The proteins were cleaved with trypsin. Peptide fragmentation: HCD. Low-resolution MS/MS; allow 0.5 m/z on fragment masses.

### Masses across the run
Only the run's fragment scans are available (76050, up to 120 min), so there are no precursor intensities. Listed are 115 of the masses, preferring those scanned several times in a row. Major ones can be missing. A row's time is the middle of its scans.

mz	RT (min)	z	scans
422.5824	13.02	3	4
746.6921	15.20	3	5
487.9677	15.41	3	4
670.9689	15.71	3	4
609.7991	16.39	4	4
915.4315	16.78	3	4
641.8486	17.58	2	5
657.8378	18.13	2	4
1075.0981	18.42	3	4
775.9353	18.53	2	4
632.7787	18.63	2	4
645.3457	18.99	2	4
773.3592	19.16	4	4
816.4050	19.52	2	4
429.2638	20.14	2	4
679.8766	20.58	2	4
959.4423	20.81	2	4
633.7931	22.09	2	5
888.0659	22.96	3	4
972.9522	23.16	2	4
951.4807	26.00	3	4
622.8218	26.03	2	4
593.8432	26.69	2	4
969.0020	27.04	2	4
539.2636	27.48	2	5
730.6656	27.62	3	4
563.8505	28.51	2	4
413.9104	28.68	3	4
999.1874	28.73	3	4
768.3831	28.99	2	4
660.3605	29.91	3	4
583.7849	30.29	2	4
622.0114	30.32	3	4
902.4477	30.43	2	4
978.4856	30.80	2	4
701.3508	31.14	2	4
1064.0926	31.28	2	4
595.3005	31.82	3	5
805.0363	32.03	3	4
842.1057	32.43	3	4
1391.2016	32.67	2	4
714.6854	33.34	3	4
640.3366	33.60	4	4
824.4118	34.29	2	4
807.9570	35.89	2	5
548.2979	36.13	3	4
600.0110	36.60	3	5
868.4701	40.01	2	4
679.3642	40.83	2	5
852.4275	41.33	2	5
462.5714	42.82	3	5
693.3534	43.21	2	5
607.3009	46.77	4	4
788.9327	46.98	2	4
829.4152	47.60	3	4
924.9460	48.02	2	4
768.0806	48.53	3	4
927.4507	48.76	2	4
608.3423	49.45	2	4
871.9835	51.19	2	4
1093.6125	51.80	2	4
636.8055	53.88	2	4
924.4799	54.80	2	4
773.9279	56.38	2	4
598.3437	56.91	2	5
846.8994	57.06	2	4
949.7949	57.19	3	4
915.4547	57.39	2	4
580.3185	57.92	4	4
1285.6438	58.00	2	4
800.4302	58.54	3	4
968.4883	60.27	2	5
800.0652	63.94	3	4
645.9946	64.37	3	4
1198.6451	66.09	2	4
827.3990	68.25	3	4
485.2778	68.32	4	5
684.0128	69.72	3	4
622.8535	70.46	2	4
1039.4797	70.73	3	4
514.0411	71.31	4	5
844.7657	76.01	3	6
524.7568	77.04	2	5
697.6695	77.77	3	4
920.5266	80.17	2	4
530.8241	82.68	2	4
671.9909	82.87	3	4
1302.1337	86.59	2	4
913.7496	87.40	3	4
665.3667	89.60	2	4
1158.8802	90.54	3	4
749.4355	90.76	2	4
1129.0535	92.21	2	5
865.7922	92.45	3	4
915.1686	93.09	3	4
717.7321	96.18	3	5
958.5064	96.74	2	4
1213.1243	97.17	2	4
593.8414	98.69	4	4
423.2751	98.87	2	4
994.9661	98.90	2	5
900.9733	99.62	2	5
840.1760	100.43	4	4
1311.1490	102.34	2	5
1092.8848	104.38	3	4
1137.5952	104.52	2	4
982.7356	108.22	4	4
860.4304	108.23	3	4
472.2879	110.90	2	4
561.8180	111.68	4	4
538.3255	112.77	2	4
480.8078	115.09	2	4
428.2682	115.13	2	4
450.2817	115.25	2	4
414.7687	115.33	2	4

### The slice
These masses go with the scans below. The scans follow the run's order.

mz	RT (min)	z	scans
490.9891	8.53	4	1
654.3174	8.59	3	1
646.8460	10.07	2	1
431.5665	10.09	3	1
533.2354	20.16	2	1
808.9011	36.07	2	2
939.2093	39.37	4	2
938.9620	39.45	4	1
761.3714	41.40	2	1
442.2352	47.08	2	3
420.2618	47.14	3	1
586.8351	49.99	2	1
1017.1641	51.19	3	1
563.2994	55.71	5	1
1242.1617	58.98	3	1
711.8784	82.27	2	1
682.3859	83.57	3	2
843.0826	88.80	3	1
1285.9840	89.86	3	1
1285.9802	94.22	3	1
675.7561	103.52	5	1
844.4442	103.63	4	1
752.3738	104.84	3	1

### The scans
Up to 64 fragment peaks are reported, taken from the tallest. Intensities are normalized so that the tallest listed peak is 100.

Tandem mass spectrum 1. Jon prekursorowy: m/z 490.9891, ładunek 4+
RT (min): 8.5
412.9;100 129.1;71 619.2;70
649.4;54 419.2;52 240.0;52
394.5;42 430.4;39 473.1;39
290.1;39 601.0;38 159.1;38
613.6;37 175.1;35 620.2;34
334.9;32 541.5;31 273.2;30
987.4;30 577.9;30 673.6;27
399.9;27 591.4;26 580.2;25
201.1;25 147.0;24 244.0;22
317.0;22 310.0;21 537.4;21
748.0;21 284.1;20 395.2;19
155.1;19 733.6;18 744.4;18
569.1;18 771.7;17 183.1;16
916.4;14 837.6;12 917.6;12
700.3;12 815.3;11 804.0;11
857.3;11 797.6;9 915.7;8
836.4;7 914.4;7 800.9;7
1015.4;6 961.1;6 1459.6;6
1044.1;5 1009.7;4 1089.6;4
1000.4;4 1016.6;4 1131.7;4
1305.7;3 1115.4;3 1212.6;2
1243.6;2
Best hit: QQATWKEKDGAVEAEDR
Match confidence: 0.99
Fragment ions: y1+ +R (175.1) | y2+ +D (290.1) | y3+ +E (419.2) | y5+ +EA (619.2) | y7++ +AV (395.2) | y10+ +KDG (1089.6) | y12++ +KE (673.6) | y15+++ +ATW (569.1) | b2++ +QQ (129.1) | b8+ (1000.4) | b9+ +D (1115.4) | b11+ +GA (1243.6) | b14++ +VEA (771.7) | b15++ +E (836.4) | y6-H2O+ (700.3) | b2-NH3+ (240.0) | b10-H2O++ (577.9) | b3-H2O+ or y5++ (310.0) | imm(W) (159.1) | y5+ 13C (620.2)

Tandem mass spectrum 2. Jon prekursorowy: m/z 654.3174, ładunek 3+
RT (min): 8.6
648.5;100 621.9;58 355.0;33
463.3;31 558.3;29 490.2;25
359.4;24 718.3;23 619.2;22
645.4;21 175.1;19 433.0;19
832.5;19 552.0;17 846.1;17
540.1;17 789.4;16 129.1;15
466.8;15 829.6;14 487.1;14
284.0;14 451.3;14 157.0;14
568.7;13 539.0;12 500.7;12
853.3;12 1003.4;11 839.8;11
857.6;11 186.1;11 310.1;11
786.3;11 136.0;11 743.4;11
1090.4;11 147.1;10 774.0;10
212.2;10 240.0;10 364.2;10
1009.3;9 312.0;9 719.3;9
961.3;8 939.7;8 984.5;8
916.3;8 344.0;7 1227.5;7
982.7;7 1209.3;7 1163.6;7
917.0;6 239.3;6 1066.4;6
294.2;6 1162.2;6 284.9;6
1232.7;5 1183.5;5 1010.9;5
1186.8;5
Best hit: QQATWKEKDGAVEAEDR
Match confidence: 0.99
Fragment ions: y1+ +R (175.1) | y4+ +AED (490.2) | y5+ +E (619.2) | y6+ +V (718.3) | y7+ +A (789.4) | y9+ +DG (961.3) | y10+++ +K (364.2) | y15++ (853.3) | b6+ (743.4) | b8++ +EK (500.7) | b9++ +D (558.3) | b11++ +GA (621.9) | y1-H2O+ (157.0) | b3-H2O+ or y5++ (310.1) | precursor-H2O+++ (648.5) | y6+ 13C (719.3)

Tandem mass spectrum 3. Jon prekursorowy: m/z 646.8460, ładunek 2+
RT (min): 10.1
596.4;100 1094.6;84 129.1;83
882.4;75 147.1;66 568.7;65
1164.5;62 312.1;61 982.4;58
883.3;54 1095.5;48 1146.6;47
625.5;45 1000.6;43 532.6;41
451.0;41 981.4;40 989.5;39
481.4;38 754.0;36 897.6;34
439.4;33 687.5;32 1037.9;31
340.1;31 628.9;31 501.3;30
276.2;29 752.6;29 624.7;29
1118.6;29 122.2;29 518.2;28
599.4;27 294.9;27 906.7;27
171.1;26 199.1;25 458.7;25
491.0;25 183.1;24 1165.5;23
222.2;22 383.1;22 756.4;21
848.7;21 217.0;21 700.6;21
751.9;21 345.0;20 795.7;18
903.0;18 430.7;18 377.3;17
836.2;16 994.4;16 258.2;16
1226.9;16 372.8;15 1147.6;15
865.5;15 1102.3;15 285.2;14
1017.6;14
Best hit: TPLVTREGYEK
Match confidence: 0.99
Fragment ions: y1+ +K (147.1) | y2+ +E (276.2) | y3+ +Y (439.4) | y5+ +EG (625.5) | y7+ +TR (882.4) | y8+ +V (981.4) | y9+ +L (1094.6) | y10++ +P (596.4) | b2+ +TP (199.1) | b3+ +L (312.1) | b9+ (1017.6) | b10+ +E (1146.6) | y1-H2O+ (129.1) | y2-H2O+ (258.2) | y7-NH3+ (865.5) | a2+ (171.1) | a4+ (383.1) | a10+ (1118.6) | y7+ 13C (883.3) | y9+ 13C (1095.5) | b10+ 13C (1147.6)

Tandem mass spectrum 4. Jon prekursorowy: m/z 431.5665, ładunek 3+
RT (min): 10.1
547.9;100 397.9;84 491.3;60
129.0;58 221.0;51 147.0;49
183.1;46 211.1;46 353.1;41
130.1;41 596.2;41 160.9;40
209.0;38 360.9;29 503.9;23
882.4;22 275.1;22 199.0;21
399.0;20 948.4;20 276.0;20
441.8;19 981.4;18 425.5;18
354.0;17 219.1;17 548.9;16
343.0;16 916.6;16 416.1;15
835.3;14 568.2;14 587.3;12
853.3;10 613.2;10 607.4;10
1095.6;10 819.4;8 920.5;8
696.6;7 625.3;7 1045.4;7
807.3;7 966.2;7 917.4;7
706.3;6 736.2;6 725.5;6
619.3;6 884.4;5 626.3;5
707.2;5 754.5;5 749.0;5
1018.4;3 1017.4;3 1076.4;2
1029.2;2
The same neutral mass as scan 3, in a different charge state and at about the same time. The peaks in common include that scan's b2+, b9+, y1+, y2+, y5+, y7+, y8+ and y10++.
Best hit: TPLVTREGYEK
Match confidence: 0.99
Fragment ions: y1+ +K (147.0) | y2+ +E (276.0) | y5+ +EGY (625.3) | y7+ +TR (882.4) | y7++ (441.8) | y8+ +V (981.4) | y8++ (491.3) | y9++ +L (547.9) | y10++ +P (596.2) | y10+++ (397.9) | b2+ +TP (199.0) | b9+ (1017.4) | y1-H2O+ (129.0) | y10-H2O++ (587.3) | precursor-H2O+++ (425.5)

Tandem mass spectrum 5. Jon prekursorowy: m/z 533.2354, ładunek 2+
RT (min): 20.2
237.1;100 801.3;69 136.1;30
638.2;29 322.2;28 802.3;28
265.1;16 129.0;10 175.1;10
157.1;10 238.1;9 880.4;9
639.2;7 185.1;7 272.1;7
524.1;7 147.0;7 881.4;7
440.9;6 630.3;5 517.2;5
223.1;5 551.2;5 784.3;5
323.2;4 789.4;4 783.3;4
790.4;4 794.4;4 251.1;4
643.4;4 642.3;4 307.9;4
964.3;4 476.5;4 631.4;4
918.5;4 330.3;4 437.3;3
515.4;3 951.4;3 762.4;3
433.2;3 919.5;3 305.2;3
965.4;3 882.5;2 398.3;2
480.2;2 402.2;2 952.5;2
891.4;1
Best hit: TYYSNDFR
Match confidence: 0.99
Fragment ions: y1+ +R (175.1) | y2+ +F (322.2) | y3+ +D (437.3) | y4+ +N (551.2) | y5+ +S (638.2) | y6+ +Y (801.3) | y7+ +Y (964.3) | b2+ +TY (265.1) | b7+ (891.4) | y1-H2O+ (157.1) | y2-NH3+ (305.2) | y6-H2O+ (783.3) | y6-NH3+ (784.3) | a2+ (237.1) | imm(Y) (136.1) | y5+ 13C (639.2) | y6+ 13C (802.3) | y7+ 13C (965.4)

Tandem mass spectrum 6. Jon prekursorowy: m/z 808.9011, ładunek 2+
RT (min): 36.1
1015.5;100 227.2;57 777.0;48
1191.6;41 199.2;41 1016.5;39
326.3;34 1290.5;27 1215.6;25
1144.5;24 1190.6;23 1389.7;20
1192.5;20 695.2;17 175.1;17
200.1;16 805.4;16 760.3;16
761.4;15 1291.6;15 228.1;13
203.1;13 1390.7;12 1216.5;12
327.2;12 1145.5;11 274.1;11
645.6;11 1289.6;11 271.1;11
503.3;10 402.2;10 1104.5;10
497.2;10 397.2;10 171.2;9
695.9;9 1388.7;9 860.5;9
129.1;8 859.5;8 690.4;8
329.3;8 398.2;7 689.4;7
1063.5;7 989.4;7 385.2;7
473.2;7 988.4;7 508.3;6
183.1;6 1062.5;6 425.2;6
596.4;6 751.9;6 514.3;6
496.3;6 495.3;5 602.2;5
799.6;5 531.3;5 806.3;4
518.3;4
Best hit: MAAQAEPIGTETLER
Match confidence: 0.99
Fragment ions: y4+ (518.3) | y7+ +GTE (805.4) | y9+ +PI (1015.5) | y9++ (508.3) | y10+ +E (1144.5) | y11+ +A (1215.6) | b2+ +MA (203.1) | b3+ +A (274.1) | b4+ +Q (402.2) | b5+ +A (473.2) | b6+ +E (602.2) | b4-NH3+ (385.2) | y1+ or a2+ (175.1) | y7+ 13C (806.3) | y9+ 13C (1016.5) | y10+ 13C (1145.5) | y11+ 13C (1216.5)

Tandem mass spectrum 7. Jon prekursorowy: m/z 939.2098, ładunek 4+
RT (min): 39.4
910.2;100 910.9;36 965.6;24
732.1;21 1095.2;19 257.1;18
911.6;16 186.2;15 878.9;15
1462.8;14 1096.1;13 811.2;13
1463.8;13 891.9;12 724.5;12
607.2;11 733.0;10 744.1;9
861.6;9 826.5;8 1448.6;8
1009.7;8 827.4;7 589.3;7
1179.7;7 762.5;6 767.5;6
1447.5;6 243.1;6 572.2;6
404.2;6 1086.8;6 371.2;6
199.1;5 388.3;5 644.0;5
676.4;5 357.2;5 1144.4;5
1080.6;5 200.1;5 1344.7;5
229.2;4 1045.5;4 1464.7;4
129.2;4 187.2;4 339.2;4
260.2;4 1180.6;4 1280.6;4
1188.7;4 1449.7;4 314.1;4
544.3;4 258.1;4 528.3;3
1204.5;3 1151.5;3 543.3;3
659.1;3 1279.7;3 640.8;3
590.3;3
Best hit: NAAFGQSGGANSDSNSVGNAQPTSAPSVESHPVLEKLK with an M+1 precursor
Match confidence: 0.85
Fragment ions: y2+ +LK (260.2) | y3+ +K (388.3) | y7+ (826.5) | y10+ +ESH (1179.7) | y13+ +PSV (1462.8) | y13++ (732.1) | y14++ +A (767.5) | y17++ +PTS (910.2) | y19++ +AQ (1009.7) | y21++ +GN (1095.2) | b2+ +NA (186.2) | b3+ +A (257.1) | b4+ +F (404.2) | b6+ +GQ (589.3) | b7+ +S (676.4) | y2-NH3+ (243.1) | y3-NH3+ (371.2) | y26-H2O+++ (891.9) | b6-NH3+ (572.2) | b12-NH3+ (1045.5) | b16-H2O+ (1447.5) | b16-NH3+ (1448.6) | a3+ (229.2) | y21-H2O+++ or b16-H2O++ (724.5) | y15++ or b18++ (811.2) | y16++ or b10+ (861.6) | b6+ 13C (590.3) | y10+ 13C (1180.6) | b16-NH3+ 13C (1449.7) | y13+ 13C (1463.8)

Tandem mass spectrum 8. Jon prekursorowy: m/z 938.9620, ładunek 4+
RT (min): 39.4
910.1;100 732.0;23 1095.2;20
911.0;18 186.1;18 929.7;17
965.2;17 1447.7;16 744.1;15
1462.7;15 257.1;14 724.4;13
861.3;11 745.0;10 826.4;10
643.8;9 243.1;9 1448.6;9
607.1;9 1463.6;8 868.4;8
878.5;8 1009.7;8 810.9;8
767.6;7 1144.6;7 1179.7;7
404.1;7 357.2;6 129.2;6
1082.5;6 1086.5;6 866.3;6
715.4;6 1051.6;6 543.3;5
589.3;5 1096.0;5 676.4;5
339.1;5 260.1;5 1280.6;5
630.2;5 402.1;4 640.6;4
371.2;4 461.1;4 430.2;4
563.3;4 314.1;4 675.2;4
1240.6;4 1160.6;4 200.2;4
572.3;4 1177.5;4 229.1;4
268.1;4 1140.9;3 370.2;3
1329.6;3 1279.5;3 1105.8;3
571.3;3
Best hit: NAAFGQSGGANSDSNSVGNAQPTSAPSVESHPVLEKLK
Match confidence: 0.99
Fragment ions: y2+ +LK (260.1) | y5+ +LEK (630.2) | y7+ +PV (826.4) | y10+ +ESH (1179.7) | y13+ +PSV (1462.7) | y13++ (732.0) | y15++ +SA (810.9) | y17++ +PT (910.1) | y19++ +AQ (1009.7) | y21++ +GN (1095.2) | y22++ +V (1144.6) | b2+ +NA (186.1) | b3+ +A (257.1) | b4+ +F (404.1) | b5+ +G (461.1) | b6+ +Q (589.3) | b10+ (861.3) | b13+ +NSD (1177.5) | b19++ (868.4) | y2-NH3+ (243.1) | y3-H2O+ (370.2) | y3-NH3+ (371.2) | b6-H2O+ (571.3) | a3+ (229.1) | y21-H2O+++ or b16-H2O++ (724.4) | y13+ 13C (1463.6)

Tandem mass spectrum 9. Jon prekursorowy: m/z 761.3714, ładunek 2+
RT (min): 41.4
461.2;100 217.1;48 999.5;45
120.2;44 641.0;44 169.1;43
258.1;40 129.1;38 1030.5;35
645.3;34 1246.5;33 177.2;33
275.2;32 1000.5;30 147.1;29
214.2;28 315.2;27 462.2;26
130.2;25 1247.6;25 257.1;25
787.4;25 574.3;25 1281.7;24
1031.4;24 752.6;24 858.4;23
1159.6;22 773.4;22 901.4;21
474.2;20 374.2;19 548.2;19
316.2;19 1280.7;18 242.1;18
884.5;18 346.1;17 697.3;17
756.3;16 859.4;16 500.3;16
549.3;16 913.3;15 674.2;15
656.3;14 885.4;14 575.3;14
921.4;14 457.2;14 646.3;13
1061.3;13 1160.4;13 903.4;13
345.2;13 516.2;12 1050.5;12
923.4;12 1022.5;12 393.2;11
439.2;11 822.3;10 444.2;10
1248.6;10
Best hit: AGFSEEQQAIWQK
Match confidence: 0.99
Fragment ions: y1+ +K (147.1) | y2+ +Q (275.2) | y3+ +W (461.2) | y4+ +I (574.3) | y5+ +A (645.3) | y6+ +Q (773.4) | y7+ +Q (901.4) | y8+ +E (1030.5) | y9+ +E (1159.6) | y10+ +S (1246.5) | y11++ +F (697.3) | b10+ (1061.3) | y2-H2O+ (257.1) | y3-NH3+ (444.2) | y7-NH3+ (884.5) | b4-H2O+ (345.2) | b5-H2O+ (474.2) | b2+ or y1-H2O+ (129.1) | b3-H2O+ or y2-NH3+ (258.1) | imm(F) (120.2) | y3+ 13C (462.2) | y5+ 13C (646.3) | y8+ 13C (1031.4) | y9+ 13C (1160.4)

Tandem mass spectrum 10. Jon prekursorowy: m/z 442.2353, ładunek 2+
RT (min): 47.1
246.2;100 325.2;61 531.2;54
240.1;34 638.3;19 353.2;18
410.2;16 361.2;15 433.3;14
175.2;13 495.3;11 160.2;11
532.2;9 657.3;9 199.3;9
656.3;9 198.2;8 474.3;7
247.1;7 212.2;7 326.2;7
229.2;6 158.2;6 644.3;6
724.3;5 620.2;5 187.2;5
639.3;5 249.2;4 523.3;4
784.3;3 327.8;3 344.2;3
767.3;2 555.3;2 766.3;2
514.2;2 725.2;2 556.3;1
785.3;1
Best hit: [Gln->pyro-Glu]-QQIGDAIR
Match confidence: 0.65
Fragment ions: y1+ +R (175.2) | y4+ +DAI (474.3) | y5+ +G (531.2) | y6+ +I (644.3) | b2+ +[Gln->pyro-Glu]-QQ (240.1) | b3+ +I (353.2) | b4+ +G (410.2) | y1-NH3+ (158.2) | a2+ (212.2) | a3+ (325.2) | precursor-H2O++ (433.3) | y5+ 13C (532.2)

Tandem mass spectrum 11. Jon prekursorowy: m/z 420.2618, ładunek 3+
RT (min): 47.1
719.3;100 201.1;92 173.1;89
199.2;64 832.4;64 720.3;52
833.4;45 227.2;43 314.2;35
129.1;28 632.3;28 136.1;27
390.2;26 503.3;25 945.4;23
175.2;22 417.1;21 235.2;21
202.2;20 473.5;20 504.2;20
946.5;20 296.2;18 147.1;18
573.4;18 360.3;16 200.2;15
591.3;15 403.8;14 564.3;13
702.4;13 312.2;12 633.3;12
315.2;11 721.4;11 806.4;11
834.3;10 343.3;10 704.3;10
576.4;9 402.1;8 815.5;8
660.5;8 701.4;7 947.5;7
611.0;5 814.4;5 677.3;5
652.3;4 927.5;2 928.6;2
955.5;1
Best hit: LSLLLSEISRK
Match confidence: 0.99
Fragment ions: y1+ +K (147.1) | y3+ +SR (390.2) | y4+ +I (503.3) | y5+ +E (632.3) | y6+ +S (719.3) | y6++ (360.3) | y7+ +L (832.4) | y7++ (417.1) | y8+ +L (945.4) | y8++ (473.5) | y10++ +SL (573.4) | b2+ +LS (201.1) | y1-H2O+ (129.1) | y6-H2O+ (701.4) | y6-NH3+ (702.4) | y7-H2O+ (814.4) | y7-NH3+ (815.5) | y8-H2O+ (927.5) | y10-H2O++ (564.3) | b3-H2O+ (296.2) | a2+ (173.1) | b3+ or b6++ (314.2) | y5+ 13C (633.3) | y6+ 13C (720.3)

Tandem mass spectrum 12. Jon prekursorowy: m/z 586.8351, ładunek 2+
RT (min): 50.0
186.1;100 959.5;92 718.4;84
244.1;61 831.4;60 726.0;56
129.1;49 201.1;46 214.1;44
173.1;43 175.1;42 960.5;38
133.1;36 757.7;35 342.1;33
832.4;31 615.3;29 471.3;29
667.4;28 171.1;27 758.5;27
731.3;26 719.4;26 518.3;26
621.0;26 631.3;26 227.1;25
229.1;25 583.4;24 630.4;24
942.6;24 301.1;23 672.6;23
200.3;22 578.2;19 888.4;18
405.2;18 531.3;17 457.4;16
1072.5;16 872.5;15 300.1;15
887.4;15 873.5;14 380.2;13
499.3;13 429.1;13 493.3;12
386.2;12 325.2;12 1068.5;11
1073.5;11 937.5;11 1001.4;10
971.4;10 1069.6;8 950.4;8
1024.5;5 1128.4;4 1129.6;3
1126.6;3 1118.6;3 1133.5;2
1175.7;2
Best hit: NVQLSLLTER
Match confidence: 0.99
Fragment ions: y1+ +R (175.1) | y3+ +TE (405.2) | y4+ +L (518.3) | y5+ +L (631.3) | y6+ +S (718.4) | y7+ +L (831.4) | y8+ +Q (959.5) | b2+ +NV (214.1) | b3+ +Q (342.1) | b3-NH3+ (325.2) | a2+ (186.1) | y6+ 13C (719.4) | y7+ 13C (832.4) | y8+ 13C (960.5)

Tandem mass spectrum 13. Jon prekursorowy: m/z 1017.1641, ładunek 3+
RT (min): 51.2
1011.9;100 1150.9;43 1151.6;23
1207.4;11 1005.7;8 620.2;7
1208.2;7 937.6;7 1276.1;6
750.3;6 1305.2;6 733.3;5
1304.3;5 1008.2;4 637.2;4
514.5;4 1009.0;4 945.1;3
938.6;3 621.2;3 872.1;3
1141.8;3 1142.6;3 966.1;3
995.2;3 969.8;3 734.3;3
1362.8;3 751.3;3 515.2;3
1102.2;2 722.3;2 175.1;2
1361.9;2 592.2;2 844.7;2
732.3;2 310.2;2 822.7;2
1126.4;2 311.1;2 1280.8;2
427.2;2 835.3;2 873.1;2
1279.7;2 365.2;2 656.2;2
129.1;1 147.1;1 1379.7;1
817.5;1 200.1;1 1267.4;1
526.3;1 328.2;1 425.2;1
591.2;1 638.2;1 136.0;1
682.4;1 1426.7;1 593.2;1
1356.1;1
Best hit: unassigned

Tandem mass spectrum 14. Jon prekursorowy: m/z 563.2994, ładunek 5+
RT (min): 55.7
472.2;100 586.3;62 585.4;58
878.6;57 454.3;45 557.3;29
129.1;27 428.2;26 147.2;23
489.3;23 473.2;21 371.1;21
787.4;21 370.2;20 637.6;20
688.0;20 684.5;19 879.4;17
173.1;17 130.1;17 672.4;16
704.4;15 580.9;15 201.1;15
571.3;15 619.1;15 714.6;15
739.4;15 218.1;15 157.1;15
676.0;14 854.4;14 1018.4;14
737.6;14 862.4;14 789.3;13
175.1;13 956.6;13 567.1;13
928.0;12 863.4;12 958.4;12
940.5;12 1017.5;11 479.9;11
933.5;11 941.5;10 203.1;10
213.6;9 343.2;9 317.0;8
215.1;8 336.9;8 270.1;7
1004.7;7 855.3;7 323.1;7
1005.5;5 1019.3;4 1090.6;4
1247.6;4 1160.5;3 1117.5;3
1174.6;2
Best hit: RTLTISDNGVGMTRDEVIDHLGTIAK
Match confidence: 0.99
Fragment ions: y1+ +K (147.2) | y2+ +A (218.1) | y5+ +GTI (489.3) | y7+ +HL (739.4) | y7++ (370.2) | y8+ +D (854.4) | y15+++ (567.1) | y16++ +G (878.6) | y16+++ (586.3) | y17++ +V (928.0) | y17+++ (619.1) | y18++ +G (956.6) | y20+++ +DN (714.6) | b3+ +RTL (371.1) | b4+ +T (472.2) | b5+ +I (585.4) | b6+ +S (672.4) | b6++ (336.9) | b7+ +D (787.4) | b9+ +NG (958.4) | b9++ (479.9) | y19-H2O++ (1004.7) | b4-H2O+ (454.3) | b9-H2O+ (940.5) | a3+ (343.2) | a5+ (557.3) | a1+ or y1-H2O+ (129.1) | b4+ 13C (473.2) | y8+ 13C (855.3)

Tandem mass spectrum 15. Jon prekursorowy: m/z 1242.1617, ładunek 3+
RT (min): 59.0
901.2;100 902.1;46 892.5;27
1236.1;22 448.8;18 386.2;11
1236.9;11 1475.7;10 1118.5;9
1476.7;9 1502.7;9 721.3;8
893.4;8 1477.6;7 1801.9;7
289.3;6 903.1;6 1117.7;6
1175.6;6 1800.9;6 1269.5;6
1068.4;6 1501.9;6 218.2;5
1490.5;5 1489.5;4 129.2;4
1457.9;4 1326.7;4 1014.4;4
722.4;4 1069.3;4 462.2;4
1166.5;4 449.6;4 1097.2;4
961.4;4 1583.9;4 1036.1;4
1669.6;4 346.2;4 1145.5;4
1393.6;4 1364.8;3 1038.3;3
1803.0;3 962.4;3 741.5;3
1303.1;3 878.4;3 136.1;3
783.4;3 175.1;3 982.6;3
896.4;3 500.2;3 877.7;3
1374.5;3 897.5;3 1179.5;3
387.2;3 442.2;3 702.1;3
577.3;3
Best hit: RGGDGYDGGYGGFDDYGGYNNYGYGNDGFDDRMR with an M+2 precursor
Match confidence: 0.65
Close rivals: RGGDGYDGGYGGFDDYGGYNN[Deamidated]YGYGNDGFDDRMR with an M+1 precursor, probability 0.10; RGGDGYDGGYGGFDDYGGYN[Deamidated]NYGYGNDGFDDRMR with an M+1 precursor, probability 0.05; RGGDGYDGGYGGFDDYGGYNNYGYGN[Deamidated]DGFDDRMR with an M+1 precursor, probability 0.05
The 1 Da shift has two readings: isotope or deamidation.
Fragment ions (best match): y1+ +R (175.1) | y3+ +RM (462.2) | y4+ +D (577.3) | y7+ +GFD (896.4) | y7++ (448.8) | y13++ (783.4) | y18++ (1036.1) | y19++ +Y (1117.7) | y26+++ (982.6) | y27++ +G (1501.9) | b4+ (386.2) | b7+ +GYD (721.3) | b14+ (1374.5) | b15+ +D (1489.5) | y7-H2O+ (878.4) | b11-NH3+ (1038.3) | a1+ (129.2) | b4+ 13C (387.2) | b7+ 13C (722.4) | b15+ 13C (1490.5)

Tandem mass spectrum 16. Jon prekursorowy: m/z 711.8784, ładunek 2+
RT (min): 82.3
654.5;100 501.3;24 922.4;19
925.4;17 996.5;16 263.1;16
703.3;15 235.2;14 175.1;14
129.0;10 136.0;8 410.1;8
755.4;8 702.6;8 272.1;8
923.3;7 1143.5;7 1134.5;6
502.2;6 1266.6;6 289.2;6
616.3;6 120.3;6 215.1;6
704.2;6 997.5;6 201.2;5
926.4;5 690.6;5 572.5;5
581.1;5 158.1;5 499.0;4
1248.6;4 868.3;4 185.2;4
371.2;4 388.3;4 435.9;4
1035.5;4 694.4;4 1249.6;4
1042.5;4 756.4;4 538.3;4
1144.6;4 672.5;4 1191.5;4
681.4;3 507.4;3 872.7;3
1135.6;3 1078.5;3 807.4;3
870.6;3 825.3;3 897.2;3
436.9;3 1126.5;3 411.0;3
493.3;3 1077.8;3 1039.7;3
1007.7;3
Best hit: DFFAGIRDIVGGR
Match confidence: 0.99
Fragment ions: y1+ +R (175.1) | y3+ +GG (289.2) | y4+ +V (388.3) | y5+ +I (501.3) | y6+ +D (616.3) | y10++ (507.4) | y12++ +FF (654.5) | b2+ +DF (263.1) | b3+ +F (410.1) | b5+ +AG (538.3) | b7+ +IR (807.4) | b8+ +D (922.4) | b9+ +I (1035.5) | b10+ +V (1134.5) | b11+ +G (1191.5) | b12+ +G (1248.6) | y1-NH3+ (158.1) | y2-NH3+ (215.1) | y3-NH3+ (272.1) | y4-NH3+ (371.2) | y7-NH3+ (755.4) | y9-NH3+ (925.4) | y10-NH3+ (996.5) | y11-NH3+ (1143.5) | a2+ (235.2) | precursor-H2O++ (702.6) | b3+ 13C (411.0) | y5+ 13C (502.2) | y7-NH3+ 13C (756.4) | b8+ 13C (923.3) | y9-NH3+ 13C (926.4) | y10-NH3+ 13C (997.5) | b10+ 13C (1135.6) | y11-NH3+ 13C (1144.6) | b12+ 13C (1249.6)

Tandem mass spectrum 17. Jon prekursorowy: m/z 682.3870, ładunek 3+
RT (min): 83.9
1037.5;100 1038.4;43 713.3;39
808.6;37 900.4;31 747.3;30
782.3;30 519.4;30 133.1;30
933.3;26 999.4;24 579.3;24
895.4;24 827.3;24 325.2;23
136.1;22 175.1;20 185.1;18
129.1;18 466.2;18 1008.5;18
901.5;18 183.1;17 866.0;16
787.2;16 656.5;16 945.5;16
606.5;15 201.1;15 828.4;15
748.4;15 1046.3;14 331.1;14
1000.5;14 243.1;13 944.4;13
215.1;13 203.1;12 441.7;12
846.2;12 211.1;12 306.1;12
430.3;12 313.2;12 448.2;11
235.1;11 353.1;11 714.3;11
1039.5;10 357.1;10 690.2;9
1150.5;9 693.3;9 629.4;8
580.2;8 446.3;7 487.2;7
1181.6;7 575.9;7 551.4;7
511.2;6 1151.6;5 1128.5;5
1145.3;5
Best hit: TTQVPPSALLPLNPEQLAR
Match confidence: 0.99
Fragment ions: y1+ +R (175.1) | y4+ +QLA (487.2) | y6+ +PE (713.3) | y6++ (357.1) | y7+ +N (827.3) | y9+ +PL (1037.5) | y9++ (519.4) | y10+ +L (1150.5) | y10++ (575.9) | y15++ (808.6) | b2+ +TT (203.1) | b3+ +Q (331.1) | b8+ (782.3) | b9+ +L (895.4) | b9++ (448.2) | b10+ +L (1008.5) | b17++ (900.4) | b2-H2O+ (185.1) | b7-H2O+ (693.3) | y6+ 13C (714.3) | y7+ 13C (828.4) | y9+ 13C (1038.4) | y10+ 13C (1151.6)

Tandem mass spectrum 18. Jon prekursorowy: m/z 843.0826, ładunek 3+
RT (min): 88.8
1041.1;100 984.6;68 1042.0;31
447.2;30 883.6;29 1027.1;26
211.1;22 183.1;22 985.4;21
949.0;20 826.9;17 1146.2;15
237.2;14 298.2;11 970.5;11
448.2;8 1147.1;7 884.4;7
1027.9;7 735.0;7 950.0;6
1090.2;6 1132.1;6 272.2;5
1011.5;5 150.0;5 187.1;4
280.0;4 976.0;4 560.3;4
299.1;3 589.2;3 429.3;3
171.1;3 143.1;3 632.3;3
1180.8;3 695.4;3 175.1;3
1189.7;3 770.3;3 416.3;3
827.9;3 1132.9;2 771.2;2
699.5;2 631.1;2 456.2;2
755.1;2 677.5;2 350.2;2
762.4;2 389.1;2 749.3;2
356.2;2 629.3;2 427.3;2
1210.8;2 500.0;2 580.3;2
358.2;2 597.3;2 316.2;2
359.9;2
Best hit: RNYYPTTDGREDAIIMALPISM
Match confidence: 0.99
Fragment ions: y1+ +M (150.0) | y2+ +S (237.2) | y3+ +I (350.2) | y4+ +P (447.2) | y5+ +L (560.3) | y7+ +MA (762.4) | b4+ (597.3) | b8+ (1011.5) | b12++ (735.0) | b14++ +AI (826.9) | b15++ +I (883.6) | b16++ +M (949.0) | b17++ +A (984.6) | b18++ +L (1041.1) | b20++ +PI (1146.2) | b21++ +S (1189.7) | y4-H2O+ (429.3) | y9-H2O+ (970.5) | b3-H2O+ (416.3) | y4+ 13C (448.2)

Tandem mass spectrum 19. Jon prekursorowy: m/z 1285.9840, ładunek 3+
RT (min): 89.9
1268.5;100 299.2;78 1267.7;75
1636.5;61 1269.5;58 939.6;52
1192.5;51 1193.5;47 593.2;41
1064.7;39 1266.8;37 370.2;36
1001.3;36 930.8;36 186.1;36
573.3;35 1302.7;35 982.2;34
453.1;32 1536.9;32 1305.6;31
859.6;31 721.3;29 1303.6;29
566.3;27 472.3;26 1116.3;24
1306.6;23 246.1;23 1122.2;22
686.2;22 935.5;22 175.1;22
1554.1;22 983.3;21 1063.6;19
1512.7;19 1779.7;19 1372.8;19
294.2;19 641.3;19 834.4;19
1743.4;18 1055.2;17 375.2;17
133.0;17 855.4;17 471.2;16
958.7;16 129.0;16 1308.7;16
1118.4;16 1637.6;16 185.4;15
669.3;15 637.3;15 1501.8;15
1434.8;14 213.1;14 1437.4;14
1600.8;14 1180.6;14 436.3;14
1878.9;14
Best hit: NALATIAQAQEESLGDNKPADDLLNLEGVDRDLAFK with an M+1 precursor
Match confidence: 0.60
Close rivals: NALATIAQ[Deamidated]AQEESLGDNKPADDLLNLEGVDRDLAFK, probability 0.10; NALATIAQAQEESLGDN[Deamidated]KPADDLLNLEGVDRDLAFK, probability 0.05; NALATIAQAQ[Deamidated]EESLGDNKPADDLLNLEGVDRDLAFK, probability 0.05
Fragment ions (best match): y2+ +FK (294.2) | y5+ +DLA (593.2) | y6++ +R (375.2) | y15++ (859.6) | y18++ +PAD (1001.3) | y20++ +NK (1122.2) | y25++ (1372.8) | y26++ +E (1437.4) | y26+++ (958.7) | y28++ +AQ (1536.9) | y29++ +Q (1600.8) | y30++ +A (1636.5) | y32++ +TI (1743.4) | b2+ +NA (186.1) | b3+ +L (299.2) | b4+ +A (370.2) | b5+ +T (471.2) | b30++ (1554.1) | y1-H2O+ (129.0) | b7-H2O+ (637.3) | b6-H2O+ or y10-H2O++ (566.3)

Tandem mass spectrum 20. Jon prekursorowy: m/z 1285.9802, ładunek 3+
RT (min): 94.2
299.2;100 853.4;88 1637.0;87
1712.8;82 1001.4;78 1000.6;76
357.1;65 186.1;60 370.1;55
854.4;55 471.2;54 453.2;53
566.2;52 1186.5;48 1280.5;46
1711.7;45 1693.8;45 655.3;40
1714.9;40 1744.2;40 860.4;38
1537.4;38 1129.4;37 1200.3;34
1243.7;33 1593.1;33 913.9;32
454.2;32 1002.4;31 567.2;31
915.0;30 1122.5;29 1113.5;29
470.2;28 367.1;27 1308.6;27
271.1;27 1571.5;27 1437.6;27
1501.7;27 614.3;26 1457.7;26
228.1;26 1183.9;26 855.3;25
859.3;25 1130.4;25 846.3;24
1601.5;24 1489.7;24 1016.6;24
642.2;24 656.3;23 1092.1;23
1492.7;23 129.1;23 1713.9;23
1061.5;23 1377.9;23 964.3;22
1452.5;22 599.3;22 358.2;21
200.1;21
Best hit: NALATIAQAQEESLGDNKPADDLLN[Deamidated]LEGVDRDLAFK
Match confidence: 0.20
Close rivals: NALATIAQAQEESLGDN[Deamidated]KPADDLLNLEGVDRDLAFK, probability 0.15
Too few site-determining ions to place the modification firmly.
Fragment ions (best match): y20++ (1122.5) | y24++ (1308.6) | y26++ +EE (1437.6) | y27++ +Q (1501.7) | y28++ +A (1537.4) | y29++ +Q (1601.5) | y30++ +A (1637.0) | y31++ +I (1693.8) | y31+++ (1129.4) | y32++ +T (1744.2) | b2+ +NA (186.1) | b3+ +L (299.2) | b4+ +A (370.1) | b5+ +T (471.2) | b7+ +IA (655.3) | b23++ (1183.9) | y1-H2O+ (129.1) | y20-H2O++ (1113.5) | y27-H2O++ (1492.7) | b5-H2O+ (453.2) | a3+ (271.1) | y18++ or y27+++ (1001.4)

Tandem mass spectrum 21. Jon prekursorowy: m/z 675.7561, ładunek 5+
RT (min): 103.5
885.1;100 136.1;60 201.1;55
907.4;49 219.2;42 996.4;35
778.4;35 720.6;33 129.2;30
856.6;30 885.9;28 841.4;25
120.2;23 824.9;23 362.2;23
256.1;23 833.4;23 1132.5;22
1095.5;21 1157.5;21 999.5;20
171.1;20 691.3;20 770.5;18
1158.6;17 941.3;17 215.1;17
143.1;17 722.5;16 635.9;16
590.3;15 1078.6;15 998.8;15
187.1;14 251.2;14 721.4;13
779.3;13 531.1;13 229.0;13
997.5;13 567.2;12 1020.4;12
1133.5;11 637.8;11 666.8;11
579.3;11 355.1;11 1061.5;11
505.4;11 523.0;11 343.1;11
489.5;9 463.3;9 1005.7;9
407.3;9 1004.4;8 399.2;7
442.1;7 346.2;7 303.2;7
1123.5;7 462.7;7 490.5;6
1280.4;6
Best hit: GIVKNLTDYGAFVDLGGVDGLLHITDMAWKR
Match confidence: 0.99
Fragment ions: y2+ +KR (303.2) | y5+ +MAW (691.3) | y5++ (346.2) | y7+ +TD (907.4) | y8+ +I (1020.4) | y9+ +H (1157.5) | y9++ (579.3) | y10++ +L (635.9) | y13++ +DGL (778.4) | y15++ +GV (856.6) | y16++ +G (885.1) | y16+++ (590.3) | y17++ +L (941.3) | b2+ +GI (171.1) | b8+ (841.4) | b9+ +Y (1004.4) | b10+ +G (1061.5) | b11+ +A (1132.5) | b11++ (567.2) | b20++ (996.4) | a2+ (143.1) | imm(F) (120.2) | imm(Y) (136.1) | b11+ 13C (1133.5) | y9+ 13C (1158.6)

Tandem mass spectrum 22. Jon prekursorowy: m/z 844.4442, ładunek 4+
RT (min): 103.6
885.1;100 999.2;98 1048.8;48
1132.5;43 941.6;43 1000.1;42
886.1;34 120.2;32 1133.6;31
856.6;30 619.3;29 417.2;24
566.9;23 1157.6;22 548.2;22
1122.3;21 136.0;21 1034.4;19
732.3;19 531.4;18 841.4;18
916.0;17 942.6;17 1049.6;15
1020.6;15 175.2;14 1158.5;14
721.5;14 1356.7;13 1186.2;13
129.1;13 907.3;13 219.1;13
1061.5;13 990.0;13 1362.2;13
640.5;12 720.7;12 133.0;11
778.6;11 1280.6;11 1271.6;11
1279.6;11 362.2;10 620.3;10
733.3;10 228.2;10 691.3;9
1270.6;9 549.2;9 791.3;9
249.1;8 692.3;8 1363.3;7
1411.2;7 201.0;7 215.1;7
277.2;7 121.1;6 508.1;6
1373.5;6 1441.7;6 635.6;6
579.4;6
Same neutral mass as scan 21, at another charge and at about the same time. Recurring here: scan 21's y7+, y8+, y9+, y9++, y13++, y15++, y16++ and y17++.
Best hit: GIVKNLTDYGAFVDLGGVDGLLHITDMAWKR
Match confidence: 0.99
Fragment ions: y1+ +R (175.2) | y5+ (691.3) | y7+ +TD (907.3) | y8+ +I (1020.6) | y9+ +H (1157.6) | y9++ (579.4) | y10+ +L (1270.6) | y13++ +DGL (778.6) | y15++ +GV (856.6) | y16++ +G (885.1) | y17++ +L (941.6) | y18++ +D (999.2) | y19++ +V (1048.8) | y20++ +F (1122.3) | y22++ +GA (1186.2) | y22+++ (791.3) | b8+ (841.4) | b10+ +YG (1061.5) | b10++ (531.4) | b11+ +A (1132.5) | b11++ (566.9) | b12+ +F (1279.6) | b12++ (640.5) | y18-H2O++ (990.0) | imm(F) (120.2) | imm(Y) (136.0) | b11+ 13C (1133.6) | y9+ 13C (1158.5)

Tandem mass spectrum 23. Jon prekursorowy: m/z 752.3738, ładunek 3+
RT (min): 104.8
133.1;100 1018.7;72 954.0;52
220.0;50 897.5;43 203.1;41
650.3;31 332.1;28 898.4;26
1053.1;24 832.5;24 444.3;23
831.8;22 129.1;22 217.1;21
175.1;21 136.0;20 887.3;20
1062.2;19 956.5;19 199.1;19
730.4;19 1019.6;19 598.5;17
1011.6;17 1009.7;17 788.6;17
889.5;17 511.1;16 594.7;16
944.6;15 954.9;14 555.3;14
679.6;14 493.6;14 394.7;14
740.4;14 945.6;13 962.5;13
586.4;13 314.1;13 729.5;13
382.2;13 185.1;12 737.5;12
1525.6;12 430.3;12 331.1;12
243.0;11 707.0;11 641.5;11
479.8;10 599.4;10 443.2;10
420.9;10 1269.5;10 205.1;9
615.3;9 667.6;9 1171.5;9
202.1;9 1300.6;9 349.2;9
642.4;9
Best hit: no confident match

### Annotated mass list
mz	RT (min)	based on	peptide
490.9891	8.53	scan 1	QQATWKEKDGAVEAEDR
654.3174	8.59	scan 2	QQATWKEKDGAVEAEDR
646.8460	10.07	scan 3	TPLVTREGYEK
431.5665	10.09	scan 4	TPLVTREGYEK
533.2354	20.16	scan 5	TYYSNDFR
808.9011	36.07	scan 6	MAAQAEPIGTETLER
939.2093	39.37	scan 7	NAAFGQSGGANSDSNSVGNAQPTSAPSVESHPVLEKLK with an M+1 precursor
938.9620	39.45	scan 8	NAAFGQSGGANSDSNSVGNAQPTSAPSVESHPVLEKLK
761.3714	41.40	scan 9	AGFSEEQQAIWQK
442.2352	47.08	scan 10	[Gln->pyro-Glu]-QQIGDAIR (uncertain)
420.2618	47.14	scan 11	LSLLLSEISRK
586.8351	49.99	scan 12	NVQLSLLTER
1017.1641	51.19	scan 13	unknown
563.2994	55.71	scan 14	RTLTISDNGVGMTRDEVIDHLGTIAK
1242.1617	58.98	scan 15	RGGDGYDGGYGGFDDYGGYNNYGYGNDGFDDRMR with an M+2 precursor (uncertain)
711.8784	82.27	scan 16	DFFAGIRDIVGGR
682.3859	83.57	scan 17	TTQVPPSALLPLNPEQLAR
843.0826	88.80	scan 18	RNYYPTTDGREDAIIMALPISM
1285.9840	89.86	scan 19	NALATIAQAQEESLGDNKPADDLLNLEGVDRDLAFK with an M+1 precursor (modification uncertain)
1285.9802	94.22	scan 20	NALATIAQAQEESLGDNKPADDLLN[Deamidated]LEGVDRDLAFK (only a guess)
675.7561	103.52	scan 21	GIVKNLTDYGAFVDLGGVDGLLHITDMAWKR
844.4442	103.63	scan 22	GIVKNLTDYGAFVDLGGVDGLLHITDMAWKR
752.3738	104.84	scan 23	unknown